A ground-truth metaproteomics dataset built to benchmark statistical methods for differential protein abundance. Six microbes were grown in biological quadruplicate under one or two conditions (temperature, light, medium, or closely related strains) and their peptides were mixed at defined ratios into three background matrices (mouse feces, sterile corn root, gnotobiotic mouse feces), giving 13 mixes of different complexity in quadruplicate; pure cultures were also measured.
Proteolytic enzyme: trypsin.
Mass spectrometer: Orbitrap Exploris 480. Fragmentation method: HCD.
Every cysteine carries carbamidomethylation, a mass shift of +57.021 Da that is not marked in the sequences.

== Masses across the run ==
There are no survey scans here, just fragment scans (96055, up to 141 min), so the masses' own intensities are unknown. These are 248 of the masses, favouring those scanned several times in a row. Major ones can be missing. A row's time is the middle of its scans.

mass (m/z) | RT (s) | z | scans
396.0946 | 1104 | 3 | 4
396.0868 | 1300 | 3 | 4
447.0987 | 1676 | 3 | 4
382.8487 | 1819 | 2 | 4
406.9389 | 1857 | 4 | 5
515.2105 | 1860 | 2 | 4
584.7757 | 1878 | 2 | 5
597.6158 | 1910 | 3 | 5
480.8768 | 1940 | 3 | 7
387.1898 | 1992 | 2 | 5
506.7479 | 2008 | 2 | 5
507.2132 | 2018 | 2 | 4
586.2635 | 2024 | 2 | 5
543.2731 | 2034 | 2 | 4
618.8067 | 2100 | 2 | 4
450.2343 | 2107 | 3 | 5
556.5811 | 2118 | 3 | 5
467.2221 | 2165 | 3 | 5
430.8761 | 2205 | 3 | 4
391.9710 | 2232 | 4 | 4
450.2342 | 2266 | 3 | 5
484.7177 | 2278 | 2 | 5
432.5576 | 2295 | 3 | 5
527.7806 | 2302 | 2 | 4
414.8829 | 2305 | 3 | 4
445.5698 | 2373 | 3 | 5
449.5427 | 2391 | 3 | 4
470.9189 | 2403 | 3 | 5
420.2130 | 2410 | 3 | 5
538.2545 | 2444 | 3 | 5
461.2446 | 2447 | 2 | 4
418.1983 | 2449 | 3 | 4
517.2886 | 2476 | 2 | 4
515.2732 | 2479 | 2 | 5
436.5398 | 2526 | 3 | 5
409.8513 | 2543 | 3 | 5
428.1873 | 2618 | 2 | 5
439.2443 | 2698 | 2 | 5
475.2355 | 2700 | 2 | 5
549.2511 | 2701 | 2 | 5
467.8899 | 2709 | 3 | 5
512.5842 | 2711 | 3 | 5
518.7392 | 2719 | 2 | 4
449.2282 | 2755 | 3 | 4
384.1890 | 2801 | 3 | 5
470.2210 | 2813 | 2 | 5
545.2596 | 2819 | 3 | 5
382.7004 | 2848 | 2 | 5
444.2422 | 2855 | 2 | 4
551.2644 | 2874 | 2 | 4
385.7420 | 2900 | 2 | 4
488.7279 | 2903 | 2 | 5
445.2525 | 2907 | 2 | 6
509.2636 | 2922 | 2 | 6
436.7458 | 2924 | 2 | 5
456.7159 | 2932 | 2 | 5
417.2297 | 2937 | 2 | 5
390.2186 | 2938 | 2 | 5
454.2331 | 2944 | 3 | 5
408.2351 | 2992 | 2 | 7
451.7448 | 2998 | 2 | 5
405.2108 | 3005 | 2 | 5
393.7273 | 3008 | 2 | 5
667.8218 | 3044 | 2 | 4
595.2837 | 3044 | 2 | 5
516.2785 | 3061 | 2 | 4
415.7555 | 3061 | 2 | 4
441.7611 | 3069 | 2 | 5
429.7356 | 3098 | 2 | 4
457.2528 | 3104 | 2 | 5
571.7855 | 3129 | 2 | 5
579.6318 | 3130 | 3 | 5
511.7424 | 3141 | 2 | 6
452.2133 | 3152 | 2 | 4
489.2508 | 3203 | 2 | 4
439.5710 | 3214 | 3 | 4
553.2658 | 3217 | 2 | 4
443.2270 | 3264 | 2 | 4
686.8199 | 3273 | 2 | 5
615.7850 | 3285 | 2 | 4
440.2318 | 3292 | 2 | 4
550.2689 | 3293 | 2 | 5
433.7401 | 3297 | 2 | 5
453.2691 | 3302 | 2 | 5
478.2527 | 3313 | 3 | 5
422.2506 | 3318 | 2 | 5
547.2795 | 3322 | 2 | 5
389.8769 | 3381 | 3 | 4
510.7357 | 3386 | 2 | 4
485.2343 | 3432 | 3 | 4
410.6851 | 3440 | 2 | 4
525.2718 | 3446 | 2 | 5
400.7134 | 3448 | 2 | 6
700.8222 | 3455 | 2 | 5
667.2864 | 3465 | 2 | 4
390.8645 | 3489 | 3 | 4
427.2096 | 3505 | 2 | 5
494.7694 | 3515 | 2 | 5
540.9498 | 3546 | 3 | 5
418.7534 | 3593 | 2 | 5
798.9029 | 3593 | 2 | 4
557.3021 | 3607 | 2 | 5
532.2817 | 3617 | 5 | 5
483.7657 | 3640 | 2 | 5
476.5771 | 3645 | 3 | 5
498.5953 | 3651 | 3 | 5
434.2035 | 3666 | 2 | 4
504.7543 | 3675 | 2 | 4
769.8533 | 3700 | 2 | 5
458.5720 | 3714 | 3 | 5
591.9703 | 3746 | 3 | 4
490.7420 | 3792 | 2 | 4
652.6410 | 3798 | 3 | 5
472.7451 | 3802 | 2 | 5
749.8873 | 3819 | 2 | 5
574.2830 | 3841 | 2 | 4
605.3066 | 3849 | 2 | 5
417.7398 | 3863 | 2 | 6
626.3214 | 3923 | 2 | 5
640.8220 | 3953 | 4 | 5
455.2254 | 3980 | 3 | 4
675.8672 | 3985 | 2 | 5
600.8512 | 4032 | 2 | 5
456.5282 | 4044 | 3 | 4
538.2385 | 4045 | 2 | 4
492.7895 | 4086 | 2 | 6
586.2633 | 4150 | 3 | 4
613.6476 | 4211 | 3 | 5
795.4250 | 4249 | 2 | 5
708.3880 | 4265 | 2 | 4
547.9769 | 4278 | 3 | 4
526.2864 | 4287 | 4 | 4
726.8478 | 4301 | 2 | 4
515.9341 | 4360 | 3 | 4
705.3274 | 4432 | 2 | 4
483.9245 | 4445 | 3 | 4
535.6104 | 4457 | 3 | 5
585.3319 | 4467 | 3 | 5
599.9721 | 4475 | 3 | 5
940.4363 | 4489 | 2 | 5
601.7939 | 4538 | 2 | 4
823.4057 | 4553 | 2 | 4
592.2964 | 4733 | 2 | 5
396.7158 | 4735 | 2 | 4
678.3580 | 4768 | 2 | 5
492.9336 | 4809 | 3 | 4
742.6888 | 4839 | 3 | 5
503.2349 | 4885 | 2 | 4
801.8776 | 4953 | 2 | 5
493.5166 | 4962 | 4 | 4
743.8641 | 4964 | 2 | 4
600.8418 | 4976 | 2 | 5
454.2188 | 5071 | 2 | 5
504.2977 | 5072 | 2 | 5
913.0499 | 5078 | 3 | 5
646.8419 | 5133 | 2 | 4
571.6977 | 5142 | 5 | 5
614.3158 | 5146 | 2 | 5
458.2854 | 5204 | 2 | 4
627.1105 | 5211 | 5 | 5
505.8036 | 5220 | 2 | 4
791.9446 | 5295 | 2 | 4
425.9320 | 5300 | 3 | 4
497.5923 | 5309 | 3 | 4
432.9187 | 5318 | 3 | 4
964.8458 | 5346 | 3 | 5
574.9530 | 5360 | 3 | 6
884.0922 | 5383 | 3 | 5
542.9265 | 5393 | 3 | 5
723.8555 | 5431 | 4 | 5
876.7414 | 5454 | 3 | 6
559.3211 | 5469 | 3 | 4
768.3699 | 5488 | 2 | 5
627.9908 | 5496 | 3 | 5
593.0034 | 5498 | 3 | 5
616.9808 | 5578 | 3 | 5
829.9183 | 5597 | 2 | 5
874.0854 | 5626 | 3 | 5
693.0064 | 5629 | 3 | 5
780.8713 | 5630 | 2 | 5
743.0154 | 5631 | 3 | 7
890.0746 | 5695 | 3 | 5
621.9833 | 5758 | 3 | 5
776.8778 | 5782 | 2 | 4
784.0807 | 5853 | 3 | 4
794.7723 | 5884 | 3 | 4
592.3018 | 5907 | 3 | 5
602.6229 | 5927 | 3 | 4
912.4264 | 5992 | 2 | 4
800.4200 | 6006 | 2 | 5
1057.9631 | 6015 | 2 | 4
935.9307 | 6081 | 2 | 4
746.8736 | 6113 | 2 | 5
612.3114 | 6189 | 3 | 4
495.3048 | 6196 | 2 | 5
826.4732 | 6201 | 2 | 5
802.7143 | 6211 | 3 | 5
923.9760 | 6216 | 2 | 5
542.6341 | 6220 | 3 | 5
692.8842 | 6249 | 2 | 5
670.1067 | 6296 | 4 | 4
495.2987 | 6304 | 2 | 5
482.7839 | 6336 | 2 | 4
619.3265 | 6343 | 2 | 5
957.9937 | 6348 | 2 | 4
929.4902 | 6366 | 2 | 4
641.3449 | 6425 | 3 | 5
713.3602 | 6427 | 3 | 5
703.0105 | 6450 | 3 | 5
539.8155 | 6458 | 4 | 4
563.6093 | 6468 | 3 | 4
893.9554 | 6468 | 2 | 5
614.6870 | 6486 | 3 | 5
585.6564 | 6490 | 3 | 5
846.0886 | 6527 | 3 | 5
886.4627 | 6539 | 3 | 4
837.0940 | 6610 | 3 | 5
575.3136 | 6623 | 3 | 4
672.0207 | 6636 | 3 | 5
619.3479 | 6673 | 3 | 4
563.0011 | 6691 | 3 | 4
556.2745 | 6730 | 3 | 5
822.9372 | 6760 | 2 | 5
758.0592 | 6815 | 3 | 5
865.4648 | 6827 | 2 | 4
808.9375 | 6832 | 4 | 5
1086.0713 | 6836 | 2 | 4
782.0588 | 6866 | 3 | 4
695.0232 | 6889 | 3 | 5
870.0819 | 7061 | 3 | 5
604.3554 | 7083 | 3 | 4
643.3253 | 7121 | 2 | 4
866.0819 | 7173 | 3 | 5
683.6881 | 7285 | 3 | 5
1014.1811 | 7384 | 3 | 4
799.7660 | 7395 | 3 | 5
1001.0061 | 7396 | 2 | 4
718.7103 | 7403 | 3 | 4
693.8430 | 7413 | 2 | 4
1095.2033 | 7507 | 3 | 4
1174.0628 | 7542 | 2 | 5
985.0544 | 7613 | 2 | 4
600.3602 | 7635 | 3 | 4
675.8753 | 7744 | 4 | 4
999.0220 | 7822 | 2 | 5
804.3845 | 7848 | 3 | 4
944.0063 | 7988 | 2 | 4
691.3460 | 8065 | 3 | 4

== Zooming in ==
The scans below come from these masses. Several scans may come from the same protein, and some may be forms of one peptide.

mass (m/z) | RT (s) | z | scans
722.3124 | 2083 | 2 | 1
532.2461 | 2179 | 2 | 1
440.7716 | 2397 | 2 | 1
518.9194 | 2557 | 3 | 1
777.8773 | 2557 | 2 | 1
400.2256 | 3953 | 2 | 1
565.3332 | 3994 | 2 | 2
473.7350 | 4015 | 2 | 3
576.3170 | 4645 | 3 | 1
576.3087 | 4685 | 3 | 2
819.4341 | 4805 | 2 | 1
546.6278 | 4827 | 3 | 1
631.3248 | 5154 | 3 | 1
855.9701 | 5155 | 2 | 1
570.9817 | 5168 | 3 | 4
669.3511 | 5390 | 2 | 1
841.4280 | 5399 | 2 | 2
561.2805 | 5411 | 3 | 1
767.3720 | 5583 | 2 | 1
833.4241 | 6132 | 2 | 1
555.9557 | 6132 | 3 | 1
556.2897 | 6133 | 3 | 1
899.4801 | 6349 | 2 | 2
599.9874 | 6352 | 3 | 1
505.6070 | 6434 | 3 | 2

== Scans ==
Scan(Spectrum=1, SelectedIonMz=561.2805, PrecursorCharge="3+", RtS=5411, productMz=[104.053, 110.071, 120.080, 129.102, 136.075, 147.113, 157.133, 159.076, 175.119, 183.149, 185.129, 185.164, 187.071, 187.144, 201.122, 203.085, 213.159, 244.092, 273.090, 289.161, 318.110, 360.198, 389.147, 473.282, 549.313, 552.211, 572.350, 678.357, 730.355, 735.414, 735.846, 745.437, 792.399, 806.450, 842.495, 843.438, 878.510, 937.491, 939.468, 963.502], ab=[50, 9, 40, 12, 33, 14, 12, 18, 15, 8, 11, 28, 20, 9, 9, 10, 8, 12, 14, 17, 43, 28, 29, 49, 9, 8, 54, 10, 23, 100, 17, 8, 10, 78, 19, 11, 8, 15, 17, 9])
Ranking:
* TGLVSCTPAGAM[+15.9949]VFVR (possible)
Matched peaks:
104.053 → Imm-M
120.080 → Imm-F
159.076 → b2
175.119 → y1
963.502 → y9
Another precursor seems to contribute: DAMAYVLAGGR, charge 2, m/z 562.28; its peaks: b2 187.071, y3 289.161, b3 318.110, y4 360.198, b4 389.147, y5 473.282, b5 552.211, y6 572.350, y7 735.414, y8 806.450, y9 937.491

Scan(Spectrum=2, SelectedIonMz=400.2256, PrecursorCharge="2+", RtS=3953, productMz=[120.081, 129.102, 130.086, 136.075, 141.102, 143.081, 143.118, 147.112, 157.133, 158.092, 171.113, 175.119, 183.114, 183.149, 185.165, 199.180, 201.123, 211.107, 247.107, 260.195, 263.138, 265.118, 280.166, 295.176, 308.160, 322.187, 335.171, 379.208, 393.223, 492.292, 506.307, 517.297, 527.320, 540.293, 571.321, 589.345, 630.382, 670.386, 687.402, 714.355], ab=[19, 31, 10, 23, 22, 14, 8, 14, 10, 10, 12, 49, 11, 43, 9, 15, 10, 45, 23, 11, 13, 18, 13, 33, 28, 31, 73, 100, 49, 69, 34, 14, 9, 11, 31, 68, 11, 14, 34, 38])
Ranking:
* [+42.0106]-PAPLGFR (confident)
Matched peaks:
379.208 → y3
492.292 → y4
589.345 → y5
175.119 → y1
211.107 → b2
295.176 → y5^2
322.187 → y2
308.160 → b3
120.081 → Imm-F
280.166 → a3
171.113 → int LG
183.114 → a2
158.092 → y1-17
143.118 → int LG-28

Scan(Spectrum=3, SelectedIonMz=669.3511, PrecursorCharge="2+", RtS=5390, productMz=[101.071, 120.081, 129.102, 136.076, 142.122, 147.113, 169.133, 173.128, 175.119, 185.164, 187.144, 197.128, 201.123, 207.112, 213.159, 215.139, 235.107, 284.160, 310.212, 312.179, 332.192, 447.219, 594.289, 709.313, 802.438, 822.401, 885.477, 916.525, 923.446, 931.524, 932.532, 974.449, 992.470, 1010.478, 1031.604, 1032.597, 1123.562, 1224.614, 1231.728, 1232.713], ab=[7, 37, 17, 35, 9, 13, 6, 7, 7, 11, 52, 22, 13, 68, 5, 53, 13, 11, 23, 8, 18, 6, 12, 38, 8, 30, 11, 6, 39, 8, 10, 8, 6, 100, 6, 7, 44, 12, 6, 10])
Ranking:
* LTISTIDFDGQK (confident)
Matched peaks:
1010.478 → y9
215.139 → b2
187.144 → a2
1123.562 → y10
923.446 → y8
709.313 → y6
120.081 → Imm-F
822.401 → y7
310.212 → b3-18
197.128 → b2-18
332.192 → y3
129.102 → y1-18
201.123 → int IS
147.113 → y1
1224.614 → y11
594.289 → y5
173.128 → int IS-28
101.071 → Imm-Q
447.219 → y4
992.470 → y9-18

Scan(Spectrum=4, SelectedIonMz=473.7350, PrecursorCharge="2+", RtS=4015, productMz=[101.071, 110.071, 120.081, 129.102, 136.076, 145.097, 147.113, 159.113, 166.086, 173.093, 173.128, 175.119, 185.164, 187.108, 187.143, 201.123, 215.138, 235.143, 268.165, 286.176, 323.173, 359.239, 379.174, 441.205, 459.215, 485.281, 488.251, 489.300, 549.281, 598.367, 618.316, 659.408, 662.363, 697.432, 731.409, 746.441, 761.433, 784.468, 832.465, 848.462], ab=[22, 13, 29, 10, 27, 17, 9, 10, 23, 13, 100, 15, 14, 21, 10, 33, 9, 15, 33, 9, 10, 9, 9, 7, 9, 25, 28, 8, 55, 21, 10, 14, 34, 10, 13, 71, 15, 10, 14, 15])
Ranking:
* TAGQTPPQF (probable)
Matched peaks:
120.081 → Imm-F
488.251 → y4
166.086 → y1
101.071 → Imm-Q
145.097 → a2
173.093 → b2
459.215 → b5
441.205 → b5-18
Another precursor seems to contribute: VSVIGIGM[+15.9949]R, charge 2, m/z 474.27; its peaks: y1 175.119, b2 187.108, b3 286.176, y3 379.174, y5 549.281, y6 662.363, y7 761.433, y8 848.462

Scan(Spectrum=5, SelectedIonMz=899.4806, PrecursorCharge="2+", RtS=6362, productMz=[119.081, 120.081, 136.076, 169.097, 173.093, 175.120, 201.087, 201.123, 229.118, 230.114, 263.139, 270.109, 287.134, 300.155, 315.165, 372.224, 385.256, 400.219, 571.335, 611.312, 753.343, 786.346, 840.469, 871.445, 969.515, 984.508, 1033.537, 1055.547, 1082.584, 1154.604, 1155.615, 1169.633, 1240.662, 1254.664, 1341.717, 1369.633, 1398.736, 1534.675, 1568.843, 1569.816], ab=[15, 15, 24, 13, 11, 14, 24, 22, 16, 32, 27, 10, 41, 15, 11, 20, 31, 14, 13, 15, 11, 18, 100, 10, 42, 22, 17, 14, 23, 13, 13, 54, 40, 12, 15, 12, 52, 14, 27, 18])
Ranking:
* TQGLGTASLEPATWPIR (confident)
Matched peaks:
840.469 → y7
1169.633 → y10
1398.736 → y13
969.515 → y8
287.134 → b3
1240.662 → y11
230.114 → b2
385.256 → y3
1568.843 → y15
201.123 → int SL
372.224 → a4
611.312 → b7-18
1341.717 → y12
175.120 → y1
400.219 → b4
169.097 → int PA
571.335 → y4
173.093 → int TA
270.109 → b3-17

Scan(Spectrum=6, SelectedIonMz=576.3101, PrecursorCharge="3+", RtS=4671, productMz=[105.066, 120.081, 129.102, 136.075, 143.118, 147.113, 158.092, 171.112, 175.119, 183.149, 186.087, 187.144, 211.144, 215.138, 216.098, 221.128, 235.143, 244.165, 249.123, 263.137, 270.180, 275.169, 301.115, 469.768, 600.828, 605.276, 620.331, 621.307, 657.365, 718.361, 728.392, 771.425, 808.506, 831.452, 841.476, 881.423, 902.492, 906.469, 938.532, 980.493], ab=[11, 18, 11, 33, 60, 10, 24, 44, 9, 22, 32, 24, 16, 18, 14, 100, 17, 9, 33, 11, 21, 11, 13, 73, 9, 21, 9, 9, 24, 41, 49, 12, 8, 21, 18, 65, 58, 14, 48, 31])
Ranking:
* NADILVAAVGRPEM[+15.9949]VR (probable)
Matched peaks:
186.087 → b2
657.365 → y12^2
158.092 → a2
301.115 → b3
771.425 → y14^2
600.828 → y11^2
175.119 → y1

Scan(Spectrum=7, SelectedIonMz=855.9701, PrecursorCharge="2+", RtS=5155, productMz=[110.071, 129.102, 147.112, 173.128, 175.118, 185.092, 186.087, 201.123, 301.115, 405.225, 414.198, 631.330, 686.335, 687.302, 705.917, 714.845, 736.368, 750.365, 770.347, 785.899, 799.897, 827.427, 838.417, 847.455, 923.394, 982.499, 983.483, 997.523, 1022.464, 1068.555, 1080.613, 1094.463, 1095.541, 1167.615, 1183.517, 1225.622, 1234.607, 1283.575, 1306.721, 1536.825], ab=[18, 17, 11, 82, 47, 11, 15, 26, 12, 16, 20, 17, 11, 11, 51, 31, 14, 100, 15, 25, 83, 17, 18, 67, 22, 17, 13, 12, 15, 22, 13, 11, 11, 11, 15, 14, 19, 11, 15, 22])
Against scan 6, the neutral mass is about 15.98 Da lighter. Recurring here: scan 6's b2, b3 and y1.
Ranking:
* NADILVAAVGRPEMVR (probable)
Matched peaks:
847.455 → parent-17^2
705.917 → y13^2
175.118 → y1
1536.825 → b15
1068.555 → y10-17
414.198 → b4
827.427 → y7-17
631.330 → y5
405.225 → y3
186.087 → b2
1306.721 → b13
1080.613 → b11
997.523 → y9-17
301.115 → b3
1167.615 → y11-17

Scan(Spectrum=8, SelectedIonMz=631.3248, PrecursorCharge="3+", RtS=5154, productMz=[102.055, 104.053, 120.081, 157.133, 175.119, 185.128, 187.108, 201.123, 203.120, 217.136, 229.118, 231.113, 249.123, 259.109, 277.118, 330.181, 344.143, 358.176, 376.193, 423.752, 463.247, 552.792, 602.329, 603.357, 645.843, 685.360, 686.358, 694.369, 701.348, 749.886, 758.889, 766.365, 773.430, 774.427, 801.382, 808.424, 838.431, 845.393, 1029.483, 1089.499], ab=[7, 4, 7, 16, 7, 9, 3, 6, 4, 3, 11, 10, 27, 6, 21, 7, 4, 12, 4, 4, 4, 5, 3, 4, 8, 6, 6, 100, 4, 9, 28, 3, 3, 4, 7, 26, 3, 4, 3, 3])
Ranking:
* EFVEPSVEESRPALFR (confident)
Matched peaks:
694.369 → y12^2
758.889 → y13^2
249.123 → a2
808.424 → y14^2
277.118 → b2
157.133 → int AL-28
358.176 → b3-18
229.118 → int VE
185.128 → int AL
749.886 → y13-18^2
645.843 → y11^2
175.119 → y1
120.081 → Imm-F
102.055 → a1
259.109 → b2-18
685.360 → y12-18^2
201.123 → int VE-28
552.792 → y9^2
603.357 → y5
423.752 → y7^2
602.329 → y10^2
187.108 → int SV

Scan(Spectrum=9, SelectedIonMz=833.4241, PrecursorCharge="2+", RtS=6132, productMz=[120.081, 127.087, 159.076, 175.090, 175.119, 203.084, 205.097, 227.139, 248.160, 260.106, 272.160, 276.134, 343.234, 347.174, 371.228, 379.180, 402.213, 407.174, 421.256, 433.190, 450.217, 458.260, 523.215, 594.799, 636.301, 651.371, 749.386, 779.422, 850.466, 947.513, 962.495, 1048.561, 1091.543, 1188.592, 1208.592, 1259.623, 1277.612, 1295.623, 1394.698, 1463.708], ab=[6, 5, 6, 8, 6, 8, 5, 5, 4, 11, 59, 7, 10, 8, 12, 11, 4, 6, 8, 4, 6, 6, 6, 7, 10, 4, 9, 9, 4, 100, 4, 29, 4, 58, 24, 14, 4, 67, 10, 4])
Ranking:
* TGLVSCTPAGAMVFVR (confident)
Matched peaks:
947.513 → y9
1295.623 → y12
272.160 → b3
1048.561 → y10
1208.592 → y11
371.228 → b4
343.234 → a4
1394.698 → y13
779.422 → y7
421.256 → y3
458.260 → b5
175.119 → y1
120.081 → Imm-F
159.076 → b2
850.466 → y8
1277.612 → y12-18
651.371 → y5
Another precursor seems to contribute: AMGFAPENVILCDTK, charge 2, m/z 833.40; its peaks: b2 203.084, y2 248.160, b3 260.106, b4 407.174, y4 523.215, y5 636.301, y6 749.386, y8 962.495, y9 1091.543, y10 1188.592, y11 1259.623

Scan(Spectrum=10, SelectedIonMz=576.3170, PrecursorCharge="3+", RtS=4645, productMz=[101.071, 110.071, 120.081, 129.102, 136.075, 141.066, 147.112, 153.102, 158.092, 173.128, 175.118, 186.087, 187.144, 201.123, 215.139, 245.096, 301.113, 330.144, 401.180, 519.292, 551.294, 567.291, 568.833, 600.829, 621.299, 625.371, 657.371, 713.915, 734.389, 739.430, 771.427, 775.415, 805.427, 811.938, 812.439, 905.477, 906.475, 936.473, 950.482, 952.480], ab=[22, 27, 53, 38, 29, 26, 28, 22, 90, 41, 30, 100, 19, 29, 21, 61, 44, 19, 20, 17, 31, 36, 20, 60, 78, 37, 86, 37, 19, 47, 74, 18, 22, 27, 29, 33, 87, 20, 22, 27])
Same precursor as scan 6 and at about the same time. Recurring here: scan 6's b2, b3, y1, y11^2, y12^2 and y14^2.
Ranking:
* NADILVAAVGRPEM[+15.9949]VR (probable)
Matched peaks:
186.087 → b2
158.092 → a2
657.371 → y12^2
771.427 → y14^2
600.829 → y11^2
739.430 → y14-64^2
301.113 → b3
713.915 → y13^2
625.371 → y12-64^2
551.294 → y10^2
175.118 → y1
568.833 → y11-64^2
519.292 → y10-64^2

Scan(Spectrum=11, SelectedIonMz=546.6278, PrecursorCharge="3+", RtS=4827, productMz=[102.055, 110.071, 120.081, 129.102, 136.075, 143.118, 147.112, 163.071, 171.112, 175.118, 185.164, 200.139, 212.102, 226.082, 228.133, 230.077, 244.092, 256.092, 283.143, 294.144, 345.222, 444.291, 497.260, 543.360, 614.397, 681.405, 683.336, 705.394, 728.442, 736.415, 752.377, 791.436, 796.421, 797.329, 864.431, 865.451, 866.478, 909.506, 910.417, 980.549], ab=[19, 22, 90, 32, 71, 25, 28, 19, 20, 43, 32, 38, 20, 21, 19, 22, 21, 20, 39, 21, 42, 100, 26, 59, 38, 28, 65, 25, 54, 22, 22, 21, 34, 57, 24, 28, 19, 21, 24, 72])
Ranking:
* THGEDLSGLNAVVIGR (probable)
Matched peaks:
444.291 → y4
543.360 → y5
797.329 → b8
728.442 → y7
175.118 → y1
345.222 → y3
614.397 → y6
910.417 → b9
110.071 → Imm-H
102.055 → Imm-E
Another precursor seems to contribute: ENIDGEALIWAHNR, charge 3, m/z 546.60; its peaks: b2 244.092, y4 497.260, y5 683.336, y6 796.421, y7 909.506

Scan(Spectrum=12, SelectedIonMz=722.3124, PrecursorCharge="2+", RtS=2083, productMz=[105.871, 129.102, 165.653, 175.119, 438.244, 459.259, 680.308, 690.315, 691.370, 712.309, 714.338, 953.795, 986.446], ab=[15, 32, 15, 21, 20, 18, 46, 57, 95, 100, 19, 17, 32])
Ranking: none found

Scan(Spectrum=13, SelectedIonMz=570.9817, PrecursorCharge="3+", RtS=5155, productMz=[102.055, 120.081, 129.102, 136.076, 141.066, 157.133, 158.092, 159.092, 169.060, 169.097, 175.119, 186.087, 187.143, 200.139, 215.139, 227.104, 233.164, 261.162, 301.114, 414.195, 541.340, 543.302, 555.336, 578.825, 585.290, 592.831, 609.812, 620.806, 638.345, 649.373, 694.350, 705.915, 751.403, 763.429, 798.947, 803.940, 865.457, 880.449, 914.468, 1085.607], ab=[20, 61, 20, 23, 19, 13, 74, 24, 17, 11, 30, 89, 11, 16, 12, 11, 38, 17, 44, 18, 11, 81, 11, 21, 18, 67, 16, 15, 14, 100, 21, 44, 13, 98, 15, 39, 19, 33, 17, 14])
Same neutral mass as scan 7, at another charge and at about the same time. Shared peaks include scan 7's b2, b3, b4, y1 and y13^2.
Ranking:
* NADILVAAVGRPEMVR (probable)
Matched peaks:
649.373 → y12^2
763.429 → y14^2
186.087 → b2
543.302 → y10^2
158.092 → a2
592.831 → y11^2
705.915 → y13^2
301.114 → b3
175.119 → y1
102.055 → Imm-E
414.195 → b4
169.060 → b2-17
798.947 → y15^2
751.403 → b8-17
227.104 → int PE

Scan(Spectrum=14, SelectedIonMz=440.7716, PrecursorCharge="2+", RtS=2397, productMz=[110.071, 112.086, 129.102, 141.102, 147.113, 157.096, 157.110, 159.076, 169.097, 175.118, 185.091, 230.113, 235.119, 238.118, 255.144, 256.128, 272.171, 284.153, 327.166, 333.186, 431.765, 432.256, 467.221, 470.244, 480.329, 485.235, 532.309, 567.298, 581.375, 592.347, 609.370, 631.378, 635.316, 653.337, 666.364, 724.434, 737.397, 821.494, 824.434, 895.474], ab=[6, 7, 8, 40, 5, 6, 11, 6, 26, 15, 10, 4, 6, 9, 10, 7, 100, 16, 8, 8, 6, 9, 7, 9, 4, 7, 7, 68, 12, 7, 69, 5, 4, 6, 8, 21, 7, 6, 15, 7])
Ranking:
* RPLIEPR (confident)
Matched peaks:
272.171 → y2
609.370 → b5
724.434 → y6
175.118 → y1
581.375 → a5
255.144 → y2-17
432.256 → parent-17^2
592.347 → b5-17
112.086 → Imm-R-17
431.765 → parent-18^2
480.329 → b4

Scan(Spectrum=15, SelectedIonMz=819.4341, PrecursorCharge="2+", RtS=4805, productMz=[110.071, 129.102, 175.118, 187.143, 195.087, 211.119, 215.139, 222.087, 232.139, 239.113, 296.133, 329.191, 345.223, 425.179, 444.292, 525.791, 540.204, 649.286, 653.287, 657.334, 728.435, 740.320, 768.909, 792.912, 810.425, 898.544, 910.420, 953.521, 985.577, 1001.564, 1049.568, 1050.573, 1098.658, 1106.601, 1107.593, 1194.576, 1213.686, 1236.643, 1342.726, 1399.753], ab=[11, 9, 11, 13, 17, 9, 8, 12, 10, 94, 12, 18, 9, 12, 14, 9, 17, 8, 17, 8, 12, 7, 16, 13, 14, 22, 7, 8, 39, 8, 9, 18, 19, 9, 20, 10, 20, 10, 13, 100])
Same neutral mass as scan 11, in a different charge state and at about the same time. Recurring here: scan 11's b9, y1, y3, y4 and y7.
Ranking:
* THGEDLSGLNAVVIGR (confident)
Matched peaks:
1399.753 → y14
239.113 → b2
985.577 → y10
898.544 → y9
1213.686 → y12
1098.658 → y11
195.087 → int HG
653.287 → b6
540.204 → b5
768.909 → y15^2
810.425 → parent-18^2
444.292 → y4
1342.726 → y13
728.435 → y7
425.179 → b4
296.133 → b3
110.071 → Imm-H
175.118 → y1
232.139 → y2
1194.576 → b12
345.223 → y3
211.119 → a2
740.320 → b7
910.420 → b9

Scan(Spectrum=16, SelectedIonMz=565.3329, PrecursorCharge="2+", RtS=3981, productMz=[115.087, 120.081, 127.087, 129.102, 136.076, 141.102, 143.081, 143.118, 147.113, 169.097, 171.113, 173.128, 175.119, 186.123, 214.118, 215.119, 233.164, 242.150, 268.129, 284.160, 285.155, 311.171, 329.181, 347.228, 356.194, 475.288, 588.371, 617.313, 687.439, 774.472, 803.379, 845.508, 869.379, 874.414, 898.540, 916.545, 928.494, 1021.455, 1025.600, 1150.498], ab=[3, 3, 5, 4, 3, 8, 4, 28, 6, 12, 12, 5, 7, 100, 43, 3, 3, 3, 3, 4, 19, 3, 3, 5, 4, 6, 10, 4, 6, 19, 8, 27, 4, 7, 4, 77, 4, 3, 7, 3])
Ranking:
* NVAASVIQTVK (confident)
Matched peaks:
186.123 → a2
916.545 → y9
214.118 → b2
845.508 → y8
285.155 → b3
774.472 → y7
588.371 → y5
475.288 → y4
147.113 → y1
687.439 → y6
347.228 → y3
129.102 → y1-18
143.081 → int AA
898.540 → y9-18
356.194 → b4
115.087 → int AA-28
242.150 → int IQ
329.181 → int QTV
268.129 → b3-17
311.171 → int QTV-18
Another precursor seems to contribute: AVSTLAEM[+15.9949]AGESAFHR, charge 3, m/z 564.94; its peaks: b2 171.113, y1 175.119, y5 617.313, y7 803.379, y8 874.414, y9 1021.455, y10 1150.498

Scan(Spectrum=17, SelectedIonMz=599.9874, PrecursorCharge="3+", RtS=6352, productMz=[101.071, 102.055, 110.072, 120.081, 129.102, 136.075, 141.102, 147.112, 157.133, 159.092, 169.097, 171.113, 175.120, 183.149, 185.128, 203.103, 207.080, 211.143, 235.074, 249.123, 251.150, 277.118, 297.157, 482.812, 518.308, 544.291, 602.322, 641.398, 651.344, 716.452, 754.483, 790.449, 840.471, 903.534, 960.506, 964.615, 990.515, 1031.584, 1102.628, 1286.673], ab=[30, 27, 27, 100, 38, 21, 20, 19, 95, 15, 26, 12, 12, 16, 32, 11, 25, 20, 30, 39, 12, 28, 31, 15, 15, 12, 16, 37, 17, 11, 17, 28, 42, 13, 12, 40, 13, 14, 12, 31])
Ranking:
* TQGLGTASLEPATWPIR (possible)
Matched peaks:
840.471 → y7
101.071 → Imm-Q
102.055 → Imm-E
159.092 → Imm-W
175.120 → y1

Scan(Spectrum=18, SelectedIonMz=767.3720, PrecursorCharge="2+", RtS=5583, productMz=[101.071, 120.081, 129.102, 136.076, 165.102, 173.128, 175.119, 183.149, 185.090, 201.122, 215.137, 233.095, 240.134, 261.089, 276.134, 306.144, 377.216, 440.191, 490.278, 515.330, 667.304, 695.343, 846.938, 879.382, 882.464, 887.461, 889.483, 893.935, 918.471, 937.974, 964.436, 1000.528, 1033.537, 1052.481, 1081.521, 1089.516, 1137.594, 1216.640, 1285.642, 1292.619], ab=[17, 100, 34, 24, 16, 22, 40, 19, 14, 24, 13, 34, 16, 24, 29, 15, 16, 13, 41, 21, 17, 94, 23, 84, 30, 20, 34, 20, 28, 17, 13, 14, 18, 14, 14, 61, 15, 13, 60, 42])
Ranking:
* SGPPNYDDVVPFAR (probable)
Matched peaks:
120.081 → Imm-F
695.343 → y12^2
1292.619 → y11
490.278 → y4
175.119 → y1
918.471 → y8
136.076 → Imm-Y
1081.521 → y9

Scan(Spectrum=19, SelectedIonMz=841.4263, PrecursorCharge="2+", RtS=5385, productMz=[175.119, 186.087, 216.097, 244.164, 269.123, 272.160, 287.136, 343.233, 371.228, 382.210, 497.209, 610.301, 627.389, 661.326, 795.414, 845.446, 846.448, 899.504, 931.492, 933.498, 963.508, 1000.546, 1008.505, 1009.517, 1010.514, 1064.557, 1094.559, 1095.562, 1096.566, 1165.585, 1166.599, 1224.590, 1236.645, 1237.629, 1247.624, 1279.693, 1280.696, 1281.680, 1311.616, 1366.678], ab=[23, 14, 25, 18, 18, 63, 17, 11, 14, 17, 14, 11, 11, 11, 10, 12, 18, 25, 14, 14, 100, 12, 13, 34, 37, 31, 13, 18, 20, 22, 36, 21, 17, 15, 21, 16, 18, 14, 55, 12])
Against scan 9, the neutral mass is about 16.00 Da heavier. Shared peaks include that scan's b3, b4 and y1. Moved by the same mass: scan 9's y7 to 795.414, y9 to 963.508, y10 to 1064.557, y11 to 1224.590, y12 to 1311.616.
Ranking:
* TGLVSCTPAGAM[+15.9949]VFVR (probable)
Matched peaks:
963.508 → y9
272.160 → b3
1311.616 → y12
1064.557 → y10
899.504 → y9-64
175.119 → y1
1224.590 → y11
1247.624 → y12-64
244.164 → a3
371.228 → b4
343.233 → a4
795.414 → y7

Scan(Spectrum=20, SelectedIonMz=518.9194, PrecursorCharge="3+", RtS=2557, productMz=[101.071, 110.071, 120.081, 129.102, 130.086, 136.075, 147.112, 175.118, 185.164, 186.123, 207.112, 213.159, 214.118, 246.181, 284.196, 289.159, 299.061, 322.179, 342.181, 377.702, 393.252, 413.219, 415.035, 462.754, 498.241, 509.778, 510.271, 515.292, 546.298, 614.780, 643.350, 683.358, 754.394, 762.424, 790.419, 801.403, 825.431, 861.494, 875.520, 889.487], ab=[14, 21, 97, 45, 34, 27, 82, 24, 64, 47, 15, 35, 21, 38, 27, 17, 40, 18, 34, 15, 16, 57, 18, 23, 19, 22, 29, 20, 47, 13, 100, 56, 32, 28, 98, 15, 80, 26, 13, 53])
Ranking:
* NVIVQATCHGADNR (probable)
Matched peaks:
186.123 → a2
175.118 → y1
110.071 → Imm-H
214.118 → b2
289.159 → y2
101.071 → Imm-Q
614.780 → y11^2
Another precursor seems to contribute: RSTVAQFVK, charge 2, m/z 518.30; its peaks: y1 147.112, y2 246.181, y3 393.252, b5 515.292, b6 643.350, b7 790.419, b8 889.487

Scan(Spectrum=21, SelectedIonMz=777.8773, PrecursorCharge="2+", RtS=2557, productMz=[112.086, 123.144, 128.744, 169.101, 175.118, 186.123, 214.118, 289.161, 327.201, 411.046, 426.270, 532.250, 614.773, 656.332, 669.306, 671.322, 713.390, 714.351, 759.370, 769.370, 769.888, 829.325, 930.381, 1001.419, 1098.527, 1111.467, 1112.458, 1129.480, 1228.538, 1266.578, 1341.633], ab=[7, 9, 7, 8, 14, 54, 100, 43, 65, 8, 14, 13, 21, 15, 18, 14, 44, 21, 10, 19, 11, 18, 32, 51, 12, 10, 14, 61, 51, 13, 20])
Same neutral mass as scan 20, at another charge and at about the same time. The peaks in common include scan 20's b2, y1, y2 and y11^2.
Ranking:
* NVIVQATCHGADNR (confident)
Matched peaks:
214.118 → b2
327.201 → b3
1129.480 → y10
186.123 → a2
1001.419 → y9
1228.538 → y11
289.161 → y2
930.381 → y8
614.773 → y11^2
1341.633 → y12
769.370 → parent-17^2
829.325 → y7
669.306 → y6
175.118 → y1
1112.458 → y10-17
671.322 → y12^2
426.270 → b4
1266.578 → b12
532.250 → y5
1111.467 → y10-18
112.086 → Imm-R-17

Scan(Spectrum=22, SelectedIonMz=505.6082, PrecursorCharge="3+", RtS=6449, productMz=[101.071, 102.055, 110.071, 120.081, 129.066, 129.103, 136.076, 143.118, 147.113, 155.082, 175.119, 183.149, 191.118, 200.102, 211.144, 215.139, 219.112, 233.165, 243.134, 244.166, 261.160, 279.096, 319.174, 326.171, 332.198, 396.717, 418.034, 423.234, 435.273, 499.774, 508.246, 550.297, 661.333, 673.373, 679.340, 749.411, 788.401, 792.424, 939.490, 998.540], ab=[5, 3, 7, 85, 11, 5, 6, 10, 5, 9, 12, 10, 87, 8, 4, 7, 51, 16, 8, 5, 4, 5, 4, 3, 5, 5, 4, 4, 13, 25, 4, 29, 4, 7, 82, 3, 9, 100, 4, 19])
Ranking:
* AGAFGIPIDHIFTR (confident)
Matched peaks:
120.081 → Imm-F
499.774 → y8^2
998.540 → y8
175.119 → y1
129.066 → b2
788.401 → y6
200.102 → b3
673.373 → y5
110.071 → Imm-H
101.071 → a2
423.234 → y3
326.171 → int PID
Another precursor seems to contribute: AFIEDFLR, charge 2, m/z 505.77; its peaks: b2 219.112, b3 332.198, y3 435.273, y4 550.297, y5 679.340, y6 792.424, y7 939.490

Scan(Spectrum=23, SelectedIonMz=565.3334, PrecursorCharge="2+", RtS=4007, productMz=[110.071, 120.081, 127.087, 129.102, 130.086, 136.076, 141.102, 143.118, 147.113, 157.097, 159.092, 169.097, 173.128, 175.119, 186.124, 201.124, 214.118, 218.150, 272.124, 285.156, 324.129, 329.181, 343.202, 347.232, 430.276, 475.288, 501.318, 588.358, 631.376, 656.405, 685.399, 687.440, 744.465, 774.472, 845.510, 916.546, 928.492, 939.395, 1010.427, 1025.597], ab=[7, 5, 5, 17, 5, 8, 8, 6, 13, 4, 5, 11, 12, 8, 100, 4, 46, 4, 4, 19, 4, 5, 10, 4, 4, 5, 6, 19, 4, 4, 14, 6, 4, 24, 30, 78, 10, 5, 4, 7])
Same precursor as scan 16 and at about the same time. Shared peaks include that scan's b3, y1, y3, y4, y6, y7, y8 and y9.
Ranking:
* NVAASVIQTVK (confident)
Matched peaks:
186.124 → a2
916.546 → y9
214.118 → b2
845.510 → y8
774.472 → y7
285.156 → b3
129.102 → y1-18
147.113 → y1
173.128 → int TV-28
687.440 → y6
475.288 → y4
329.181 → int QTV
130.086 → y1-17
347.232 → y3
201.124 → int TV
Another precursor seems to contribute: WDGHVTGADAPSAAALR, charge 3, m/z 565.61; its peaks: y1 175.119, y4 430.276, y5 501.318, y7 685.399, b9 939.395, b10 1010.427

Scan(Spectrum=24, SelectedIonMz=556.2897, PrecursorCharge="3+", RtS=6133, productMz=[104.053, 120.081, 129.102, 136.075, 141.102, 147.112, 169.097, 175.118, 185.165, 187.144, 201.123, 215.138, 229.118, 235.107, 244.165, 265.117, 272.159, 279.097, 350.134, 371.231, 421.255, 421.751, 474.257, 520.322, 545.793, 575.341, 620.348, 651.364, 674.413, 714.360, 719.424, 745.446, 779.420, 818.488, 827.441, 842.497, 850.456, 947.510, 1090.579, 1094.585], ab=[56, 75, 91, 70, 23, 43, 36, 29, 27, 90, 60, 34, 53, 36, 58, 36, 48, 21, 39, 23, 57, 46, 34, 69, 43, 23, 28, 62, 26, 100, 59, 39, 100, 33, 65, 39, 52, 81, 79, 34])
Ranking:
* TGLVSCTPAGAMVFVR selected as M+1 (confident)
Matched peaks:
779.420 → y7
947.510 → y9
120.081 → Imm-F
520.322 → y4
651.364 → y5
244.165 → a3
421.255 → y3
104.053 → Imm-M
850.456 → y8
272.159 → b3
474.257 → y9^2
175.118 → y1
371.231 → b4

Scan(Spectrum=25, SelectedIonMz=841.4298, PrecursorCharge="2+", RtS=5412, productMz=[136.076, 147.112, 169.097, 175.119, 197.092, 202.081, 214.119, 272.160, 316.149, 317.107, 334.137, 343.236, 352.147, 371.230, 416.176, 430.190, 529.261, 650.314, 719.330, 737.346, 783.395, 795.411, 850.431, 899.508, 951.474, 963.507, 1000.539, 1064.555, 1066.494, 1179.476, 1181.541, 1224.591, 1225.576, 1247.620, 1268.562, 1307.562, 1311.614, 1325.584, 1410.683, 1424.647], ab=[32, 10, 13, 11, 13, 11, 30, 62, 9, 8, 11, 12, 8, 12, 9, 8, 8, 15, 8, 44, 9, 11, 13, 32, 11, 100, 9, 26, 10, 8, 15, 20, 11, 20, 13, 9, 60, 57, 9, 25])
The same precursor as scan 19 and at about the same time. The peaks in common include that scan's b3, b4, y1, y7, y9, y10, y11 and y12.
Ranking:
* TGLVSCTPAGAM[+15.9949]VFVR (probable)
Matched peaks:
963.507 → y9
272.160 → b3
1311.614 → y12
899.508 → y9-64
1064.555 → y10
1247.620 → y12-64
1224.591 → y11
371.230 → b4
343.236 → a4
175.119 → y1
795.411 → y7
1410.683 → y13
719.330 → b7

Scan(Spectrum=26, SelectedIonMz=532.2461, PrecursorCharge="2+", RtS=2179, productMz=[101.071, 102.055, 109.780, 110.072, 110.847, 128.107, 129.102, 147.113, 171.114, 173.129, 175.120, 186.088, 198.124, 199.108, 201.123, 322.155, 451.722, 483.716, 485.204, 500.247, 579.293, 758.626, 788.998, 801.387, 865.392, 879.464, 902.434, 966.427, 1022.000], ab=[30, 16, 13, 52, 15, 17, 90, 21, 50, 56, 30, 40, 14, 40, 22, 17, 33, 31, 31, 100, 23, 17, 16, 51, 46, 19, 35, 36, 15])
Ranking: not identified

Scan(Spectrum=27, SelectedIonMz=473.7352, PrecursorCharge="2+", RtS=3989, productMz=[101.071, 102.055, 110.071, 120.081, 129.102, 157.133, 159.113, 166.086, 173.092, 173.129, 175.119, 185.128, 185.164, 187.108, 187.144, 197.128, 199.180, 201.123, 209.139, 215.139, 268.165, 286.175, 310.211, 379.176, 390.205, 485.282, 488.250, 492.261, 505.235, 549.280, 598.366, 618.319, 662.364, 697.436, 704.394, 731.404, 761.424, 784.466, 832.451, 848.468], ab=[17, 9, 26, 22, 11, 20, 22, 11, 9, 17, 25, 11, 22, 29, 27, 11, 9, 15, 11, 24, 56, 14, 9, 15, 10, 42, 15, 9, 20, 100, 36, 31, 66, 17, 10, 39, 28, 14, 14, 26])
Same precursor as scan 4 and at about the same time. Shared peaks include that scan's b2, y1 and y4.
Ranking:
* TAGQTPPQF (probable)
Matched peaks:
120.081 → Imm-F
101.071 → Imm-Q
488.250 → y4
166.086 → y1
173.092 → b2
Another precursor seems to contribute: VSVIGIGM[+15.9949]R, charge 2, m/z 474.27; its peaks: y1 175.119, b2 187.108, b3 286.175, y3 379.176, y4 492.261, y5 549.280, y6 662.364, y8 848.468

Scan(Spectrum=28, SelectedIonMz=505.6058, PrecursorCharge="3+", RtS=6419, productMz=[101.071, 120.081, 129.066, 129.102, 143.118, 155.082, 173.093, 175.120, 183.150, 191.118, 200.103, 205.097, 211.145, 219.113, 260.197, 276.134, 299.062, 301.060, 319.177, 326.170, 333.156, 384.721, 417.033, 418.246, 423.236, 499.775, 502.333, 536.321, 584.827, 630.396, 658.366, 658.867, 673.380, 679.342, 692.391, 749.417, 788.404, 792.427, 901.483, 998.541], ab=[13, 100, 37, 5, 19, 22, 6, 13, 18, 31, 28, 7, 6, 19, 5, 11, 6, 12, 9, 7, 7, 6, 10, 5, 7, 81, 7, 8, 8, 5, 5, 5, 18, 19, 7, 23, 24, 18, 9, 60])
The same precursor as scan 22 and at about the same time. The peaks in common include that scan's b2, b3, y1, y3, y5, y6, y8 and y8^2.
Ranking:
* AGAFGIPIDHIFTR (confident)
Matched peaks:
120.081 → Imm-F
499.775 → y8^2
998.541 → y8
129.066 → b2
191.118 → int AF-28
200.103 → b3
788.404 → y6
219.113 → int AF
183.150 → int IP-28
673.380 → y5
175.120 → y1
101.071 → a2
276.134 → int GAF
901.483 → y7
536.321 → y4
584.827 → y10^2
205.097 → int FG
423.236 → y3
333.156 → int GAFG
326.170 → int PID
211.145 → int IP
658.867 → y11^2 M+1
658.366 → y11^2

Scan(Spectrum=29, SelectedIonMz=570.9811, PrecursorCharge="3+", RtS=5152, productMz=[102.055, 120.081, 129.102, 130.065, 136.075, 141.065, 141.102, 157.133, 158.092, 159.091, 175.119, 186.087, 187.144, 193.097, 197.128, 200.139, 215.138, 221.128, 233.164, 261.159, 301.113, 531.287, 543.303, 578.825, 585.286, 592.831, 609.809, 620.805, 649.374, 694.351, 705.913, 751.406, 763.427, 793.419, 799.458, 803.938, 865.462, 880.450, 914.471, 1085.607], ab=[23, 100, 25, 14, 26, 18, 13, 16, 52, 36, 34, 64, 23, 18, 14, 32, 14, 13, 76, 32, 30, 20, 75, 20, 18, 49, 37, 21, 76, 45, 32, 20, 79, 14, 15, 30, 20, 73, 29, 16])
The same precursor as scan 13 and at about the same time. The peaks in common include scan 13's b2, b3, y1, y11^2, y12^2, y13^2 and y14^2.
Ranking:
* NADILVAAVGRPEMVR (probable)
Matched peaks:
763.427 → y14^2
649.374 → y12^2
186.087 → b2
158.092 → a2
592.831 → y11^2
175.119 → y1
705.913 → y13^2
301.113 → b3
102.055 → Imm-E

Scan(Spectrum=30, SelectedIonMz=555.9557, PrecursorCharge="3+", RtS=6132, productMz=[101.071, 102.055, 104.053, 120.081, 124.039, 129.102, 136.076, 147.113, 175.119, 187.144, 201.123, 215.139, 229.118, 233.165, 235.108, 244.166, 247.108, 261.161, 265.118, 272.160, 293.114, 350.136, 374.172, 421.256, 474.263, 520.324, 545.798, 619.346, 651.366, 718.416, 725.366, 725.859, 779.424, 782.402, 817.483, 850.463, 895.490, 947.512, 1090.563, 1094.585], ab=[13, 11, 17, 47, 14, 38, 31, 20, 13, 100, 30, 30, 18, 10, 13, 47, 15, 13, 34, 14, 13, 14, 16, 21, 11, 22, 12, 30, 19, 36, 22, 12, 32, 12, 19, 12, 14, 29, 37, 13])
Same neutral mass as scan 9, in a different charge state and at about the same time. The peaks in common include that scan's b3, y1, y3, y5, y7, y8 and y9.
Ranking:
* TGLVSCTPAGAMVFVR (confident)
Matched peaks:
244.166 → a3
120.081 → Imm-F
779.424 → y7
947.512 → y9
520.324 → y4
421.256 → y3
651.366 → y5
104.053 → Imm-M
272.160 → b3
175.119 → y1
850.463 → y8
474.263 → y9^2

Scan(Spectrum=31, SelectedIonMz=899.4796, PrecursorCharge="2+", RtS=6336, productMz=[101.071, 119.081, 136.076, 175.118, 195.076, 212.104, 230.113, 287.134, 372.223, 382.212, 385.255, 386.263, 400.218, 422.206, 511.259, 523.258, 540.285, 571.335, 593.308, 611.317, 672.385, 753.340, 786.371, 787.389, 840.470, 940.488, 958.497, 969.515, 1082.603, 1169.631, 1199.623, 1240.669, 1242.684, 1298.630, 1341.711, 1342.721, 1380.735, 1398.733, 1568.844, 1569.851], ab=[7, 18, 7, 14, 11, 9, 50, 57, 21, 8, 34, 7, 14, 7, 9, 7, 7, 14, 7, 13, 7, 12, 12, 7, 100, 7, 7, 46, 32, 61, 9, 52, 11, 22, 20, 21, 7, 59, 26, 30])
The same precursor as scan 5 and at about the same time. Recurring here: scan 5's y4, y7, y8, y10, y11, y12, y13 and y15.
Ranking:
* TQGLGTASLEPATWPIR (confident)
Matched peaks:
840.470 → y7
1169.631 → y10
1398.733 → y13
287.134 → b3
1240.669 → y11
230.113 → b2
969.515 → y8
385.255 → y3
1082.603 → y9
1569.851 → y15 M+1
1568.844 → y15
372.223 → a4
1342.721 → y12 M+1
1341.711 → y12
571.335 → y4
400.218 → b4
175.118 → y1
611.317 → b7-18
212.104 → b2-18
382.212 → b4-18
101.071 → Imm-Q
1380.735 → y13-18
672.385 → y5

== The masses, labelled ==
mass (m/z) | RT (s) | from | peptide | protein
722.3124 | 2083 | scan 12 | unknown | -
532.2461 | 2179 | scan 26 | unknown | -
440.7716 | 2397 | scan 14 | RPLIEPR | Transmembrane exo/endo phosphatase family protein (Q1MDK2)
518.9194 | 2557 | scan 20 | NVIVQATCHGADNR | ligI
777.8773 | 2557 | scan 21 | NVIVQATCHGADNR | ligI
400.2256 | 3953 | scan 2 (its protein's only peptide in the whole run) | [+42.0106]-PAPLGFR | Transmembrane protein (A0ABF7QR91) (rests on one peptide)
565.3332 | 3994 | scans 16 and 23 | NVAASVIQTVK | folD
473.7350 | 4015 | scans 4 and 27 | TAGQTPPQF | folD
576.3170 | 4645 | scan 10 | NADILVAAVGRPEM[+15.9949]VR | folD
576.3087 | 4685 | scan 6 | NADILVAAVGRPEM[+15.9949]VR | folD
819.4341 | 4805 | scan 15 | THGEDLSGLNAVVIGR | folD
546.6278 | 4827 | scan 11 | THGEDLSGLNAVVIGR | folD
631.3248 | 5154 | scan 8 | EFVEPSVEESRPALFR | Transmembrane exo/endo phosphatase family protein (Q1MDK2)
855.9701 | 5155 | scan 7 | NADILVAAVGRPEMVR | folD
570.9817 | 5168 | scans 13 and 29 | NADILVAAVGRPEMVR | folD
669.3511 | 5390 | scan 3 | LTISTIDFDGQK | Transmembrane exo/endo phosphatase family protein (Q1MDK2)
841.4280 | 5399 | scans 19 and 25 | TGLVSCTPAGAM[+15.9949]VFVR | folD
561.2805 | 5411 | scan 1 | TGLVSCTPAGAM[+15.9949]VFVR (uncertain) | folD, if the peptide is right
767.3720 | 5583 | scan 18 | SGPPNYDDVVPFAR | ligI
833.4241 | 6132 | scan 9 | TGLVSCTPAGAMVFVR | folD
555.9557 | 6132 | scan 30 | TGLVSCTPAGAMVFVR | folD
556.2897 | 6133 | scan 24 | TGLVSCTPAGAMVFVR selected as M+1 | folD
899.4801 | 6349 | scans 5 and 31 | TQGLGTASLEPATWPIR | Transmembrane exo/endo phosphatase family protein (Q1MDK2)
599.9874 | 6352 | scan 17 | TQGLGTASLEPATWPIR (uncertain) | Transmembrane exo/endo phosphatase family protein (Q1MDK2), if the peptide is right
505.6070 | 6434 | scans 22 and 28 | AGAFGIPIDHIFTR | Transmembrane exo/endo phosphatase family protein (Q1MDK2)

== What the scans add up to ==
- Scans 3, 5, 8, 14, 22, 28 and 31: 5 peptides of Transmembrane exo/endo phosphatase family protein (RL3487, Q1MDK2, Rhizobium johnstonii). These scans cover residues 81-96, 165-171, 183-194 and 250-280 of its 310 residues. Scan 17 may belong here too.
- Scans 4, 6, 7, 9, 10, 11, 13, 15, 16, 19, 23, 24, 25, 27, 29 and 30: 5 peptides of Bifunctional protein FolD (folD, Q1MLB6, Rhizobium johnstonii). These scans cover residues 9-19, 137-152, 154-169, 204-219 and 291-299 of its 299 residues. Scan 1 may belong here too.
- Scans 18, 20 and 21: 2 peptides of 2-pyrone-4,6-dicarboxylic acid hydrolase (ligI, Q1M4I3, Rhizobium johnstonii). These scans cover residues 72-85 and 223-236 of its 295 residues.